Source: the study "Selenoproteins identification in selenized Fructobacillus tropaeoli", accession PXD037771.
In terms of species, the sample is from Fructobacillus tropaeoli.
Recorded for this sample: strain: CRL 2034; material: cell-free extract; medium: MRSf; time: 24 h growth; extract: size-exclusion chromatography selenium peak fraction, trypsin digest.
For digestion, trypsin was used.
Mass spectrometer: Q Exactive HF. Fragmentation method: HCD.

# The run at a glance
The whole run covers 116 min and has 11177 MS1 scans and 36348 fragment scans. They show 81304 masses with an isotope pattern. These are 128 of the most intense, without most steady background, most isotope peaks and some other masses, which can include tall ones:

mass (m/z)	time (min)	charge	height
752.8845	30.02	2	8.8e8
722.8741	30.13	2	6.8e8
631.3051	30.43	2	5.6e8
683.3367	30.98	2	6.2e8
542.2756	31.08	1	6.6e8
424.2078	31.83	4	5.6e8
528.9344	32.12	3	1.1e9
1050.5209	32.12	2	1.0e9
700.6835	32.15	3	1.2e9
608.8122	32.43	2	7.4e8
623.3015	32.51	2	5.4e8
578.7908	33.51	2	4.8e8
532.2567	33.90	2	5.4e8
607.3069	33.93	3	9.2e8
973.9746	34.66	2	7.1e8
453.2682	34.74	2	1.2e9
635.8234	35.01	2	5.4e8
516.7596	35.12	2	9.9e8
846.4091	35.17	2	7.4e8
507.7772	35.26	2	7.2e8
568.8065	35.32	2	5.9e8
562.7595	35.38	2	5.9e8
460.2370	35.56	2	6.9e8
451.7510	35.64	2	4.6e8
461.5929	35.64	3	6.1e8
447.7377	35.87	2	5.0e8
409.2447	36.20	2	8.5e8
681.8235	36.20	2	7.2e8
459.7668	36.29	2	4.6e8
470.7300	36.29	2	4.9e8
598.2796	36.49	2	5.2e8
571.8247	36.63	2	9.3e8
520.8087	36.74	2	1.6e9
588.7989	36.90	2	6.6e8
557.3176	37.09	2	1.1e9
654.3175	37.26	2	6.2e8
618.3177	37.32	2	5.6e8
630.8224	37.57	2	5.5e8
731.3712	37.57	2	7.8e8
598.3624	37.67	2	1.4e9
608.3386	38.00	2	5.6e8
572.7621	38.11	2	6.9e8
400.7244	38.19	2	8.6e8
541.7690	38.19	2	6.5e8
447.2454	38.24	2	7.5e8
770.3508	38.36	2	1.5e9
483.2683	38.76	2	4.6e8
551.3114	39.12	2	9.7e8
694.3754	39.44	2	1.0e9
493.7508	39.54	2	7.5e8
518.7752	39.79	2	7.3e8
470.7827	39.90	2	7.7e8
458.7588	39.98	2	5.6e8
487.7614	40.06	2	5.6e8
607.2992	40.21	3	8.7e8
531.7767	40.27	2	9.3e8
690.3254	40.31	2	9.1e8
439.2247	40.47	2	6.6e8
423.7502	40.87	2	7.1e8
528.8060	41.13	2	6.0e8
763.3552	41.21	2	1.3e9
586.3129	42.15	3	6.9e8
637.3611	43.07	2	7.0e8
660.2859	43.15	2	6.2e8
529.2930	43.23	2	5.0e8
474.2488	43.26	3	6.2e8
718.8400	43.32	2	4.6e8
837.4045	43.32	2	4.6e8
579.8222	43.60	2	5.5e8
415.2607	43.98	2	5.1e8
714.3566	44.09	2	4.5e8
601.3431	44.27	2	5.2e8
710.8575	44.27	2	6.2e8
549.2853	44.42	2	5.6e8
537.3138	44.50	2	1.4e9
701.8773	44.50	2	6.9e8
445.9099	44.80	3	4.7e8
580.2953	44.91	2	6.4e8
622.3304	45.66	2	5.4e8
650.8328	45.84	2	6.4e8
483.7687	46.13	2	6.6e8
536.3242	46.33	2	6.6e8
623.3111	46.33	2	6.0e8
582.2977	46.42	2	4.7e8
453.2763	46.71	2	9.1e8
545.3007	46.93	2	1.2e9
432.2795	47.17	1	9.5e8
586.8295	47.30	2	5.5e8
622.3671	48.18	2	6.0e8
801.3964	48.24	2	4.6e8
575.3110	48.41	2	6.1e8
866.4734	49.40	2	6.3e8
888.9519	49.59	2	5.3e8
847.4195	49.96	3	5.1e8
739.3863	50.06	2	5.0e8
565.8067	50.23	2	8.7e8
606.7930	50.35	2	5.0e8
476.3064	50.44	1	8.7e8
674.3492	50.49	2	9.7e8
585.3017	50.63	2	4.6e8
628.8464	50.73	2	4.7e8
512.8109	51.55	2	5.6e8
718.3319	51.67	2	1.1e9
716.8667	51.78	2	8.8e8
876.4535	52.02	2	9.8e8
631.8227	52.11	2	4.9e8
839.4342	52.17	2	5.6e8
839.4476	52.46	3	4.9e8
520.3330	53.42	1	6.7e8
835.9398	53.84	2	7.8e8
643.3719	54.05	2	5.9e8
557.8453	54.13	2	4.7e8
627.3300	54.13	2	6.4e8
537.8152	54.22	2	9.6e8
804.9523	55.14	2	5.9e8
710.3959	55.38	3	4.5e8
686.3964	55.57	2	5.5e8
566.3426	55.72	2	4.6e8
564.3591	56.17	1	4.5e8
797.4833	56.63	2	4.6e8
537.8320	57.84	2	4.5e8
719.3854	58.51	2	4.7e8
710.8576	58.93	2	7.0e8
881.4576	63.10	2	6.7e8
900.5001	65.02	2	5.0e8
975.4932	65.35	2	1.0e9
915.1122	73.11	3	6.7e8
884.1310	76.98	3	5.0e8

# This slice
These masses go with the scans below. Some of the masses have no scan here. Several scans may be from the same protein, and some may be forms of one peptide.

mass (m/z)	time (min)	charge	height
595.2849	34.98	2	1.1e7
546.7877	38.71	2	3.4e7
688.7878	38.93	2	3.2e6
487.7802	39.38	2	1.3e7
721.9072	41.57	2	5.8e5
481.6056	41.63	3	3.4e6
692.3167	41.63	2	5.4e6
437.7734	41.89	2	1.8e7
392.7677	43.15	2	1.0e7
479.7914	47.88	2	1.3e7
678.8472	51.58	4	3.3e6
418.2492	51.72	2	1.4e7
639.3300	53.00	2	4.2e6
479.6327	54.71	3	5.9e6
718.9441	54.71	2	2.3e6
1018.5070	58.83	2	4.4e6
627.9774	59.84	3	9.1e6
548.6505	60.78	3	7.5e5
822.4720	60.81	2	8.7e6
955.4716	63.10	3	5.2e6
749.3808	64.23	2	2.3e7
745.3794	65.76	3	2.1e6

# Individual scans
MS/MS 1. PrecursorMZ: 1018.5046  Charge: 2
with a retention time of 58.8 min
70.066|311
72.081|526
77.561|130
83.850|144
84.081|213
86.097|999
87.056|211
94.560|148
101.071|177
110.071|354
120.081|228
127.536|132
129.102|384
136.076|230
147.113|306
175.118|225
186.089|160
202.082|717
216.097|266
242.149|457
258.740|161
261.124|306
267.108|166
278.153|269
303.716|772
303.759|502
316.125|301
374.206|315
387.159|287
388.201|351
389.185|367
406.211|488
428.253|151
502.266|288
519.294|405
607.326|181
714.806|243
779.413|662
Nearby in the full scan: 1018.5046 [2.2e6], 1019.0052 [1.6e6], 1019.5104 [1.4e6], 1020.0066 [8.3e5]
Shortlist:
  SNNADNTINTIVPYIQMK - 0.90
Peaks accounted for: 147.11 [y1] | 278.15 [y2] | 406.21 [y3] | 519.29 [y4] | 779.41 [y6] | 202.08 [b2] | 316.13 [b3] | 387.16 [b4] | 129.10 [y1-H2O] | 261.12 [y2-NH3] | 388.20 [y3-H2O] | 389.19 [y3-NH3] | 502.27 [y4-NH3] | 186.09 [NA internal] | 216.10 [NT internal] | 242.15 [IQ internal] | 374.21 [PYI internal] | 428.25 [NTIV internal] | 70.07 [immonium P] | 72.08 [immonium V] | 84.08 [immonium K-NH3] | 86.10 [immonium L/I] | 87.06 [immonium N] | 101.07 [immonium Q] | 136.08 [immonium Y]

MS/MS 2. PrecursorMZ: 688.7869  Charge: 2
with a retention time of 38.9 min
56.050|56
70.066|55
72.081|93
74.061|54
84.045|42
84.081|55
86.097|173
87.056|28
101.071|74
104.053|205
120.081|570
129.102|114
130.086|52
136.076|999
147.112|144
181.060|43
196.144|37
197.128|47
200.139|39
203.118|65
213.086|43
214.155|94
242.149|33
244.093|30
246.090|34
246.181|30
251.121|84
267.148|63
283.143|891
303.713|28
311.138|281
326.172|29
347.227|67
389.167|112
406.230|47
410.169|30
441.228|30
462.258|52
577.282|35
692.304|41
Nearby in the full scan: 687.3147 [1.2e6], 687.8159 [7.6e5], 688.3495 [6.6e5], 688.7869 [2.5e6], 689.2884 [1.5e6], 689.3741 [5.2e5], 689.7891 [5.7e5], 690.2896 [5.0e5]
Shortlist:
  YFMNEDDDTVK - 0.99
Peaks accounted for: 147.11 [y1] | 246.18 [y2] | 347.23 [y3] | 462.26 [y4] | 577.28 [y5] | 692.30 [y6] | 311.14 [b2] | 129.10 [y1-H2O] | 130.09 [y1-NH3] | 283.14 [a2] | 244.09 [NE internal] | 246.09 [MN internal] | 72.08 [immonium V] | 74.06 [immonium T] | 84.05 [immonium E-H2O] | 84.08 [immonium K-NH3] | 87.06 [immonium N] | 104.05 [immonium M] | 120.08 [immonium F] | 136.08 [immonium Y]

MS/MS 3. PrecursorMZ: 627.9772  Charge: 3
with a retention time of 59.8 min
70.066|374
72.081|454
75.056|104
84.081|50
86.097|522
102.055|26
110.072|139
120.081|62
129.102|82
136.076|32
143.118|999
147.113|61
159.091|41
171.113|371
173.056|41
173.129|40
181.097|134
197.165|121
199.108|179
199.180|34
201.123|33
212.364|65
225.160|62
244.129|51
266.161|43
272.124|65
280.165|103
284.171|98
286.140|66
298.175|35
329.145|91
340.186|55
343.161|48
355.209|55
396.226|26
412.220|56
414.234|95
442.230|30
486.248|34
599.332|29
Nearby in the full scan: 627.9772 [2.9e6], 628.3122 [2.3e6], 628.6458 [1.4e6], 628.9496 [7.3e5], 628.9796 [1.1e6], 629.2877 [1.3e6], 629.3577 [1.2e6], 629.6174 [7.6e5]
Shortlist:
  GIDGVPTVNWEDLMAHK - 0.99
Peaks accounted for: 147.11 [y1] | 284.17 [y2] | 355.21 [y3] | 486.25 [y4] | 599.33 [y5] | 171.11 [b2] | 286.14 [b3] | 343.16 [b4] | 442.23 [b5] | 129.10 [y1-H2O] | 266.16 [y2-H2O] | 143.12 [a2] | 414.23 [a5] | 173.06 [DG internal] | 173.13 [TV-CO internal] | 181.10 [PT-H2O internal] | 199.11 [PT internal] | 201.12 [TV internal] | 272.12 [DGV internal] | 280.17 [VPT-H2O internal] | 298.18 [VPT internal] | 412.22 [PTVN internal] | 70.07 [immonium P] | 72.08 [immonium V] | 84.08 [immonium K-NH3] | 86.10 [immonium L/I] | 102.06 [immonium E] | 110.07 [immonium H] | 159.09 [immonium W]

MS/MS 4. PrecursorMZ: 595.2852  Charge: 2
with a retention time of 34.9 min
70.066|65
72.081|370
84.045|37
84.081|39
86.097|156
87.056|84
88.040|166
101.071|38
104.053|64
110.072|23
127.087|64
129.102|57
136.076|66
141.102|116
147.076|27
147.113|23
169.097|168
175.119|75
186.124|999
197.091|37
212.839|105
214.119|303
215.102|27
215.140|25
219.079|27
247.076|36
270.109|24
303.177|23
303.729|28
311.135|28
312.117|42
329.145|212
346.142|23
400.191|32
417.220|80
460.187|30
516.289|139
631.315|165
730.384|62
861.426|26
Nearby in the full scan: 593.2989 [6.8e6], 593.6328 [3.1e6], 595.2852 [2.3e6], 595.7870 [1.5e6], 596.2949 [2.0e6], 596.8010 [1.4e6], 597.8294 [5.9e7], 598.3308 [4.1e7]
Shortlist:
  NVDMVDVNQR - 0.99
Peaks accounted for: 175.12 [y1] | 303.18 [y2] | 417.22 [y3] | 516.29 [y4] | 631.32 [y5] | 730.38 [y6] | 861.43 [y7] | 214.12 [b2] | 329.15 [b3] | 460.19 [b4] | 400.19 [y3-NH3] | 197.09 [b2-NH3] | 311.14 [b3-H2O] | 312.12 [b3-NH3] | 87.06 [a1] | 186.12 [a2] | 215.10 [VD internal] | 219.08 [DM-CO internal] | 247.08 [DM internal] | 346.14 [VDM internal] | 72.08 [immonium V] | 84.05 [immonium Q-NH3] | 88.04 [immonium D] | 101.07 [immonium Q] | 104.05 [immonium M]

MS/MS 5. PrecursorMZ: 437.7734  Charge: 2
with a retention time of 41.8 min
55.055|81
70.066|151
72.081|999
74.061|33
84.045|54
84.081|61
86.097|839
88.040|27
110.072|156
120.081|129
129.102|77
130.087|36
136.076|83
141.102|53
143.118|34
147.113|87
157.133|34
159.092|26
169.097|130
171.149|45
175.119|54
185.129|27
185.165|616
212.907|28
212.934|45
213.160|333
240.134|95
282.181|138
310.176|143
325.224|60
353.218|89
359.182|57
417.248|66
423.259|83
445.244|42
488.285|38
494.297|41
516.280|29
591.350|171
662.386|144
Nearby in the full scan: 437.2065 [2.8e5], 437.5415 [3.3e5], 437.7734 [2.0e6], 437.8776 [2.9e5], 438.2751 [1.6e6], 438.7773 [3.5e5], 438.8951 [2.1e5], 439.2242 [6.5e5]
Shortlist:
  VLAPALYK - 0.99
Peaks accounted for: 147.11 [y1] | 310.18 [y2] | 423.26 [y3] | 494.30 [y4] | 591.35 [y5] | 662.39 [y6] | 213.16 [b2] | 129.10 [y1-H2O] | 130.09 [y1-NH3] | 185.17 [a2] | 141.10 [AP-CO internal] | 157.13 [LA-CO internal] | 169.10 [AP internal] | 185.13 [LA internal] | 240.13 [APA internal] | 282.18 [LAP internal] | 353.22 [LAPA internal] | 445.24 [PALY internal] | 70.07 [immonium P] | 72.08 [immonium V] | 84.08 [immonium K-NH3] | 86.10 [immonium L/I] | 136.08 [immonium Y]

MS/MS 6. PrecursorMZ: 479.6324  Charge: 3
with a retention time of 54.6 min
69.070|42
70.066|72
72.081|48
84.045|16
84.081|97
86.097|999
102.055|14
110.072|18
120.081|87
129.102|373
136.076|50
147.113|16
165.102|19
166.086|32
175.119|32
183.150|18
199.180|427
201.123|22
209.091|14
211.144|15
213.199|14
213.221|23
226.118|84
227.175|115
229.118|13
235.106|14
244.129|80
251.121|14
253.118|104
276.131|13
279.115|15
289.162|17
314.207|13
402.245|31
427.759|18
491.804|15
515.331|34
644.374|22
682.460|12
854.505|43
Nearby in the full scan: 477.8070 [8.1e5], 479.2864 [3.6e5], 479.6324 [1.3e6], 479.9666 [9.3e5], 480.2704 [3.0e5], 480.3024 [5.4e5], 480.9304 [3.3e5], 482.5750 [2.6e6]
Shortlist:
  IILDKPLELINR - 0.99
Peaks accounted for: 175.12 [y1] | 289.16 [y2] | 402.25 [y3] | 515.33 [y4] | 644.37 [y5] | 854.51 [y7] | 427.76 [y7++] | 491.80 [y8++] | 227.18 [b2] | 199.18 [a2] | 183.15 [PL-CO internal] | 201.12 [LD-CO internal] | 211.14 [PL internal] | 229.12 [LD internal] | 244.13 [DK internal] | 70.07 [immonium P] | 84.05 [immonium E-H2O] | 84.08 [immonium K-NH3] | 86.10 [immonium L/I] | 102.06 [immonium E]

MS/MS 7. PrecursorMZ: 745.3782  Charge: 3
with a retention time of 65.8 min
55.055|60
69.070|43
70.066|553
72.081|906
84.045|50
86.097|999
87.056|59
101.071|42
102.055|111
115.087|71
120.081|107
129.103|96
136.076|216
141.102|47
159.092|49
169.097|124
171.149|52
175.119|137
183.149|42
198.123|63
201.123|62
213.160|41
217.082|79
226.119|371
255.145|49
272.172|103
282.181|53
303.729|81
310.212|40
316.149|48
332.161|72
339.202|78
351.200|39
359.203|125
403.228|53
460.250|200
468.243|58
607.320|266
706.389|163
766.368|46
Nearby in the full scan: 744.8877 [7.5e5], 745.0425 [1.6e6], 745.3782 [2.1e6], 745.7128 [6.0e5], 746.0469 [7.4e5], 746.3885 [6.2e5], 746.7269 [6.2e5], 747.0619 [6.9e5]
Shortlist:
  GDNDGPIVYPAISEVVFTSPR via the M+1 peak - 0.90
Peaks accounted for: 175.12 [y1] | 272.17 [y2] | 359.20 [y3] | 460.25 [y4] | 607.32 [y5] | 706.39 [y6] | 403.23 [y7++] | 255.15 [y2-NH3] | 141.10 [PA-CO internal] | 169.10 [PA internal] | 201.12 [IS internal] | 213.16 [IV internal] | 217.08 [SE internal] | 282.18 [PAI internal] | 310.21 [PIV internal] | 316.15 [SEV internal] | 332.16 [YPA internal] | 70.07 [immonium P] | 72.08 [immonium V] | 84.05 [immonium E-H2O] | 86.10 [immonium L/I] | 87.06 [immonium N] | 102.06 [immonium E] | 120.08 [immonium F] | 136.08 [immonium Y]

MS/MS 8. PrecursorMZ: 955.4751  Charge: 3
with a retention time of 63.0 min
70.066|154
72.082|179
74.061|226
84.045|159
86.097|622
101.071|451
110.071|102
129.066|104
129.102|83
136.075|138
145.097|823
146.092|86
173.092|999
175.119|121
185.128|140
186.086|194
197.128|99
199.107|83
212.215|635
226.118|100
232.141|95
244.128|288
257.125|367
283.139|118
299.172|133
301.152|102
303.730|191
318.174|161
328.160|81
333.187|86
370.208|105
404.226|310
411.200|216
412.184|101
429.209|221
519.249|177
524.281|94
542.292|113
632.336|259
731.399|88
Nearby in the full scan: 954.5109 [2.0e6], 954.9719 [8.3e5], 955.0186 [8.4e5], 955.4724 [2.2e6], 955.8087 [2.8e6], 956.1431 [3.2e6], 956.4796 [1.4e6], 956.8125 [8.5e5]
Shortlist:
  TAAGQIALTGDHEFQLTTDYVLDATGR - 0.90
Peaks accounted for: 175.12 [y1] | 232.14 [y2] | 333.19 [y3] | 404.23 [y4] | 519.25 [y5] | 632.34 [y6] | 731.40 [y7] | 173.09 [b2] | 244.13 [b3] | 301.15 [b4] | 429.21 [b5] | 542.29 [b6] | 226.12 [b3-H2O] | 283.14 [b4-H2O] | 411.20 [b5-H2O] | 412.18 [b5-NH3] | 524.28 [b6-H2O] | 74.06 [a1] | 145.10 [a2] | 129.07 [AG internal] | 185.13 [IA internal] | 186.09 [GQ internal] | 257.13 [AGQ internal] | 299.17 [GQI internal] | 328.16 [AAGQ internal] | 370.21 [AGQI internal] | 72.08 [immonium V] | 84.05 [immonium E-H2O] | 86.10 [immonium L/I] | 101.07 [immonium Q] | 110.07 [immonium H] | 136.08 [immonium Y]

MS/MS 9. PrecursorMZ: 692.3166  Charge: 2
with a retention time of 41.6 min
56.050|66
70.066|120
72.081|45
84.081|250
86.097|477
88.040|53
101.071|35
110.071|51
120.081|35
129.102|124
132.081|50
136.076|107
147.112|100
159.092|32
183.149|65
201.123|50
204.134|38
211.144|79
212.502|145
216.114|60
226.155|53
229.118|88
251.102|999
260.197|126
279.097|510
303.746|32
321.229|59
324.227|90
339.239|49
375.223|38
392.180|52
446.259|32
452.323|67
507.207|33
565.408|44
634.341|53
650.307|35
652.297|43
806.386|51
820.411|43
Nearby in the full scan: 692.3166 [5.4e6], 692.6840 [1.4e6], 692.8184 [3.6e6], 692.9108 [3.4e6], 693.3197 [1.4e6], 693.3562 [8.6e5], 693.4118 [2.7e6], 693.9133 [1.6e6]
Shortlist:
  DYLDAGDSTADIK - 0.99
Peaks accounted for: 147.11 [y1] | 260.20 [y2] | 375.22 [y3] | 446.26 [y4] | 634.34 [y6] | 806.39 [y8] | 279.10 [b2] | 392.18 [b3] | 507.21 [b4] | 129.10 [y1-H2O] | 88.04 [a1] | 251.10 [a2] | 201.12 [LD-CO internal] | 229.12 [LD internal] | 84.08 [immonium K-NH3] | 86.10 [immonium L/I] | 136.08 [immonium Y]
Probable second peptide in the scan: KPLLIGITGGSGSGK (2+, m/z 692.91): 204.13 [y2] | 226.16 [b2] | 339.24 [b3] | 452.32 [b4] | 565.41 [b5] | 650.31 [y8] | 820.41 [y10]

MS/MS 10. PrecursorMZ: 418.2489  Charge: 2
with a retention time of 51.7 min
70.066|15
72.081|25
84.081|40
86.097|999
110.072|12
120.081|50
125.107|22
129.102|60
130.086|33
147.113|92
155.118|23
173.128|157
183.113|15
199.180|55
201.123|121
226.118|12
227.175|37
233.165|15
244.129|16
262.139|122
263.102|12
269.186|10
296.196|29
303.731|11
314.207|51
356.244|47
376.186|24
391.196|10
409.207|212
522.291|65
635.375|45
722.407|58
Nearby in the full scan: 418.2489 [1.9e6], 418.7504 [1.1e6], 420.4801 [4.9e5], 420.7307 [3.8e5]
Shortlist:
  LSLIFDK - 0.99
Peaks accounted for: 147.11 [y1] | 262.14 [y2] | 409.21 [y3] | 522.29 [y4] | 635.38 [y5] | 722.41 [y6] | 201.12 [b2] | 314.21 [b3] | 129.10 [y1-H2O] | 130.09 [y1-NH3] | 244.13 [y2-H2O] | 391.20 [y3-H2O] | 183.11 [b2-H2O] | 296.20 [b3-H2O] | 173.13 [a2] | 199.18 [LI-CO internal] | 227.18 [LI internal] | 263.10 [FD internal] | 376.19 [IFD internal] | 84.08 [immonium K-NH3] | 86.10 [immonium L/I] | 120.08 [immonium F]

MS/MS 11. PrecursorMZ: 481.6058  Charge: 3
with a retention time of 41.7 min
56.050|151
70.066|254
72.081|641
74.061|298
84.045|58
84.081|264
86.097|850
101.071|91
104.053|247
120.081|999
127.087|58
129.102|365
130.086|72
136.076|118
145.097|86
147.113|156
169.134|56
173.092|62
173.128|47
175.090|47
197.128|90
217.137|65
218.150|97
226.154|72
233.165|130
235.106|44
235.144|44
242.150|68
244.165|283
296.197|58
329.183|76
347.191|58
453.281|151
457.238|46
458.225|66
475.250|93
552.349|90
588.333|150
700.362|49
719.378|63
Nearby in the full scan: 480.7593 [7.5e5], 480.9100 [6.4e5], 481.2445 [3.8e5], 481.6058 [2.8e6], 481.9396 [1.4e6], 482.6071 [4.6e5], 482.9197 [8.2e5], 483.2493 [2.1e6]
Shortlist:
  AGKPVVTAMLQEAK - 0.99
Peaks accounted for: 147.11 [y1] | 74.06 [y1++] | 218.15 [y2] | 347.19 [y3] | 475.25 [y4] | 588.33 [y5] | 719.38 [y6] | 453.28 [b5] | 552.35 [b6] | 129.10 [y1-H2O] | 130.09 [y1-NH3] | 329.18 [y3-H2O] | 457.24 [y4-H2O] | 458.23 [y4-NH3] | 120.08 [b3-H2O++] | 101.07 [a2] | 145.10 [TA-CO internal] | 169.13 [PV-CO internal] | 173.09 [TA internal] | 197.13 [PV internal] | 226.15 [KP internal] | 242.15 [LQ internal] | 296.20 [PVV internal] | 70.07 [immonium P] | 72.08 [immonium V] | 84.05 [immonium E-H2O] | 84.08 [immonium K-NH3] | 86.10 [immonium L/I] | 104.05 [immonium M]

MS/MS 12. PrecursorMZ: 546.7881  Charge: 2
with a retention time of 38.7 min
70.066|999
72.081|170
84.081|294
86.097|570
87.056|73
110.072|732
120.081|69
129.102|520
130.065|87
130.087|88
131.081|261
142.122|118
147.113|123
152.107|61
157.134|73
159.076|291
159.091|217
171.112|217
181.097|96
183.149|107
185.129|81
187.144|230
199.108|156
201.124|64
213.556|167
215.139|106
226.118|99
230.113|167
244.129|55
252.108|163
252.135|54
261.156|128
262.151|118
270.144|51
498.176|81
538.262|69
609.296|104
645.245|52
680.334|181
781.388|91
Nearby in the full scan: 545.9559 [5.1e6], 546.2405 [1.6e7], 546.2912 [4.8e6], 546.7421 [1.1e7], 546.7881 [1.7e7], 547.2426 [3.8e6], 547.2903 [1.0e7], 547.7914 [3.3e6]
Shortlist:
  LTPTAAFESR - 0.99
Peaks accounted for: 262.15 [y2] | 538.26 [y4] | 609.30 [y5] | 680.33 [y6] | 781.39 [y7] | 215.14 [b2] | 187.14 [a2] | 226.12 [TAA-H2O internal] | 244.13 [TAA internal] | 252.14 [PTA-H2O internal] | 270.14 [PTA internal] | 70.07 [immonium P] | 86.10 [immonium L/I] | 120.08 [immonium F]

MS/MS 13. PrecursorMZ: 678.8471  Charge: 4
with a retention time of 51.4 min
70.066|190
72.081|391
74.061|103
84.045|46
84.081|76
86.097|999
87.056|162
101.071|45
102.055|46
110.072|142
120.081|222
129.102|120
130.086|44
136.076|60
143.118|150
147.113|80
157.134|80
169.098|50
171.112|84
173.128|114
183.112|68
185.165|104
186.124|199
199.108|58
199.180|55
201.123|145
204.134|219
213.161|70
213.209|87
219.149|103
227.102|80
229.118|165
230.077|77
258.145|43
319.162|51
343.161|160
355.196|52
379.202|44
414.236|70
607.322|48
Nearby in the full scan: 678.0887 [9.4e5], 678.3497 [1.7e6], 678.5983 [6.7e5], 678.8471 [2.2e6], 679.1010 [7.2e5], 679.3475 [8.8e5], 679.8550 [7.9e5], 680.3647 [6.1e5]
Shortlist:
  LDNVGITTITGHAEFVDTHTVAVDGK via the M+2 peak - 0.60
  something else - 0.40
Peaks accounted for: 147.11 [y1] | 74.06 [y1++] | 204.13 [y2] | 319.16 [y3] | 229.12 [b2] | 343.16 [b3] | 129.10 [y1-H2O] | 130.09 [y1-NH3] | 186.12 [y2-H2O] | 201.12 [a2] | 143.12 [GI-CO internal] | 171.11 [GI internal] | 230.08 [DN internal] | 72.08 [immonium V] | 84.05 [immonium E-H2O] | 84.08 [immonium K-NH3] | 86.10 [immonium L/I] | 87.06 [immonium N] | 102.06 [immonium E] | 110.07 [immonium H] | 120.08 [immonium F]

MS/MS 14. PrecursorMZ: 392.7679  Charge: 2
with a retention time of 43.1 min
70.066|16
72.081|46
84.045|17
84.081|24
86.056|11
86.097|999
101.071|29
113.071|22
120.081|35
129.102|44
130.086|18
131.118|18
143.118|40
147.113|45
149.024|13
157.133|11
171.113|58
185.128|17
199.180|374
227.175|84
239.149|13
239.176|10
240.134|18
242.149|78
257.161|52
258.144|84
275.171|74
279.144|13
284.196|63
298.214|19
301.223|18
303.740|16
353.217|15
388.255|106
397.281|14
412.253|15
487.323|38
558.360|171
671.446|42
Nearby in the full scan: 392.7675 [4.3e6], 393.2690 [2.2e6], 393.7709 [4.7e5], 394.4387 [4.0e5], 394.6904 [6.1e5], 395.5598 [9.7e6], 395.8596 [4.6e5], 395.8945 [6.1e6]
Shortlist:
  LLAVLQK - 0.99
Peaks accounted for: 147.11 [y1] | 275.17 [y2] | 388.26 [y3] | 487.32 [y4] | 558.36 [y5] | 671.45 [y6] | 227.18 [b2] | 298.21 [b3] | 397.28 [b4] | 129.10 [y1-H2O] | 130.09 [y1-NH3] | 257.16 [y2-H2O] | 258.14 [y2-NH3] | 199.18 [a2] | 143.12 [AV-CO internal] | 157.13 [LA-CO internal] | 171.11 [AV internal] | 185.13 [LA internal] | 242.15 [LQ internal] | 284.20 [LAV internal] | 412.25 [AVLQ internal] | 72.08 [immonium V] | 84.05 [immonium Q-NH3] | 84.08 [immonium K-NH3] | 86.10 [immonium L/I] | 101.07 [immonium Q]

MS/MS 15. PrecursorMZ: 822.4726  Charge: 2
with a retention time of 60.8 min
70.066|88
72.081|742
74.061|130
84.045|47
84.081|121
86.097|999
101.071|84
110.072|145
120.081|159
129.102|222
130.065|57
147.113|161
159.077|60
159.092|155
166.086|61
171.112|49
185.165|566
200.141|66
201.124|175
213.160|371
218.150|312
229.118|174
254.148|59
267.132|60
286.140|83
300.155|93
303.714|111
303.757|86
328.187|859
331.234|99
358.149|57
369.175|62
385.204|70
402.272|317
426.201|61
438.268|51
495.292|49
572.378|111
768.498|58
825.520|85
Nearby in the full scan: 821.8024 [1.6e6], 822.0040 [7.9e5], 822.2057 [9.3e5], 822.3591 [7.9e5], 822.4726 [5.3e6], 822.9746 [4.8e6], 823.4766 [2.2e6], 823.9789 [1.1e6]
Shortlist:
  VLDLGTGYGPVGIAIAK - 0.99
Peaks accounted for: 147.11 [y1] | 218.15 [y2] | 331.23 [y3] | 402.27 [y4] | 572.38 [y6] | 768.50 [y8] | 825.52 [y9] | 213.16 [b2] | 328.19 [b3] | 129.10 [y1-H2O] | 200.14 [y2-H2O] | 201.12 [y2-NH3] | 185.17 [a2] | 159.08 [GT internal] | 171.11 [LG internal] | 229.12 [LD internal] | 254.15 [GPV internal] | 286.14 [DLG internal] | 438.27 [PVGIA internal] | 70.07 [immonium P] | 72.08 [immonium V] | 74.06 [immonium T] | 84.08 [immonium K-NH3] | 86.10 [immonium L/I]

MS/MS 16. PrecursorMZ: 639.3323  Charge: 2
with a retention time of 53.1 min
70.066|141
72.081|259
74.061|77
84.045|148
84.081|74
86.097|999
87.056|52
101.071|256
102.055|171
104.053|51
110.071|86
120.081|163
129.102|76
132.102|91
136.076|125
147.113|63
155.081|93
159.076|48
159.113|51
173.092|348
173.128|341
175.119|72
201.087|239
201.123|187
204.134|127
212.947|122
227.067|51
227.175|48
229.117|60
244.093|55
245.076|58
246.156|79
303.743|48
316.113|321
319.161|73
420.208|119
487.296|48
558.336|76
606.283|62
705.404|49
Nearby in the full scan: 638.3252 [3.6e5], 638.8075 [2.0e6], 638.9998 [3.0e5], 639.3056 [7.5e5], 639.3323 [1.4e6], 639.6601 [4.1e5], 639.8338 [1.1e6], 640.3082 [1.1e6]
Shortlist:
  SLQDEFAQIAR - 0.80
  something else - 0.20
Peaks accounted for: 175.12 [y1] | 246.16 [y2] | 487.30 [y4] | 558.34 [y5] | 705.40 [y6] | 201.12 [b2] | 173.13 [a2] | 84.05 [immonium E-H2O] | 86.10 [immonium L/I] | 101.07 [immonium Q] | 102.06 [immonium E] | 120.08 [immonium F]

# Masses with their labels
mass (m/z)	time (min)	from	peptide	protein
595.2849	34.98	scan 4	NVDMVDVNQR	16S RNA G1207 methylase RsmC (A0A3F3H0Z7)
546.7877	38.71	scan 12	LTPTAAFESR	Dihydrolipoamide dehydrogenase (E3) component of pyruvate/2-oxoglutarate dehydrogenase complex or glutathione oxidoreductase (Lpd) (A0ABN9YMI7)
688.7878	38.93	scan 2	YFMNEDDDTVK	Glycerol uptake facilitator or related aquaporin (Major Intrinsic protein Family) (GlpF) (A0A3F3H5D7)
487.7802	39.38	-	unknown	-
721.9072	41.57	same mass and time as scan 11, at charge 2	AGKPVVTAMLQEAK	16S RNA G1207 methylase RsmC (A0A3F3H0Z7)
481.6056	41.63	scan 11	AGKPVVTAMLQEAK	16S RNA G1207 methylase RsmC (A0A3F3H0Z7)
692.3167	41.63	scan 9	DYLDAGDSTADIK	glnR
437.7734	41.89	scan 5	VLAPALYK	Glycerol uptake facilitator or related aquaporin (Major Intrinsic protein Family) (GlpF) (A0A3F3H5D7)
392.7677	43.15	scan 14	LLAVLQK	16S RNA G1207 methylase RsmC (A0A3F3H0Z7)
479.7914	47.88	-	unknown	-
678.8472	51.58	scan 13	LDNVGITTITGHAEFVDTHTVAVDGK via the M+2 peak (uncertain)	Dihydrolipoamide dehydrogenase (E3) component of pyruvate/2-oxoglutarate dehydrogenase complex or glutathione oxidoreductase (Lpd) (A0ABN9YMI7), if the peptide is right
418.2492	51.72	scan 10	LSLIFDK	Dihydrolipoamide dehydrogenase (E3) component of pyruvate/2-oxoglutarate dehydrogenase complex or glutathione oxidoreductase (Lpd) (A0ABN9YMI7)
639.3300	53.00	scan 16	SLQDEFAQIAR (uncertain)	glnR, if the peptide is right
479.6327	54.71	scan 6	IILDKPLELINR	Dihydrolipoamide dehydrogenase (E3) component of pyruvate/2-oxoglutarate dehydrogenase complex or glutathione oxidoreductase (Lpd) (A0ABN9YMI7)
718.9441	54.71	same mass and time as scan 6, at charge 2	IILDKPLELINR	Dihydrolipoamide dehydrogenase (E3) component of pyruvate/2-oxoglutarate dehydrogenase complex or glutathione oxidoreductase (Lpd) (A0ABN9YMI7)
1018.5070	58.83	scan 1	SNNADNTINTIVPYIQMK	Dihydrolipoamide dehydrogenase (E3) component of pyruvate/2-oxoglutarate dehydrogenase complex or glutathione oxidoreductase (Lpd) (A0ABN9YMI7)
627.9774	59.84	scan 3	GIDGVPTVNWEDLMAHK	Dihydrolipoamide dehydrogenase (E3) component of pyruvate/2-oxoglutarate dehydrogenase complex or glutathione oxidoreductase (Lpd) (A0ABN9YMI7)
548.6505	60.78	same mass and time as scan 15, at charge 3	VLDLGTGYGPVGIAIAK	16S RNA G1207 methylase RsmC (A0A3F3H0Z7)
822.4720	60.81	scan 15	VLDLGTGYGPVGIAIAK	16S RNA G1207 methylase RsmC (A0A3F3H0Z7)
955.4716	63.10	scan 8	TAAGQIALTGDHEFQLTTDYVLDATGR	Dihydrolipoamide dehydrogenase (E3) component of pyruvate/2-oxoglutarate dehydrogenase complex or glutathione oxidoreductase (Lpd) (A0ABN9YMI7)
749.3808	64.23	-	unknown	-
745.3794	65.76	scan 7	GDNDGPIVYPAISEVVFTSPR via the M+1 peak	Dihydrolipoamide dehydrogenase (E3) component of pyruvate/2-oxoglutarate dehydrogenase complex or glutathione oxidoreductase (Lpd) (A0ABN9YMI7)

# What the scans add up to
- Scans 1, 3, 6, 7, 8, 10 and 12: 7 peptides of Dihydrolipoamide dehydrogenase (E3) component of pyruvate/2-oxoglutarate dehydrogenase complex or glutathione oxidoreductase (Lpd) (R53137_KAKDMLNK_00437, A0ABN9YMI7). These scans cover residues 49-60, 68-84, 233-259, 307-316, 324-344, 385-391 and 403-420 of its 447 residues. Scan 13 may belong here too.
- Scans 2 and 5: 2 peptides of Glycerol uptake facilitator or related aquaporin (Major Intrinsic protein Family) (GlpF) (FTRO_0100050, A0A3F3H5D7). These scans cover residues 196-203 and 231-241 of its 245 residues.
- Scans 4, 11, 14 and 15: 4 peptides of 16S RNA G1207 methylase RsmC (FTRO_0070790, A0A3F3H0Z7). These scans cover residues 76-92, 97-106, 150-163 and 172-178 of its 213 residues.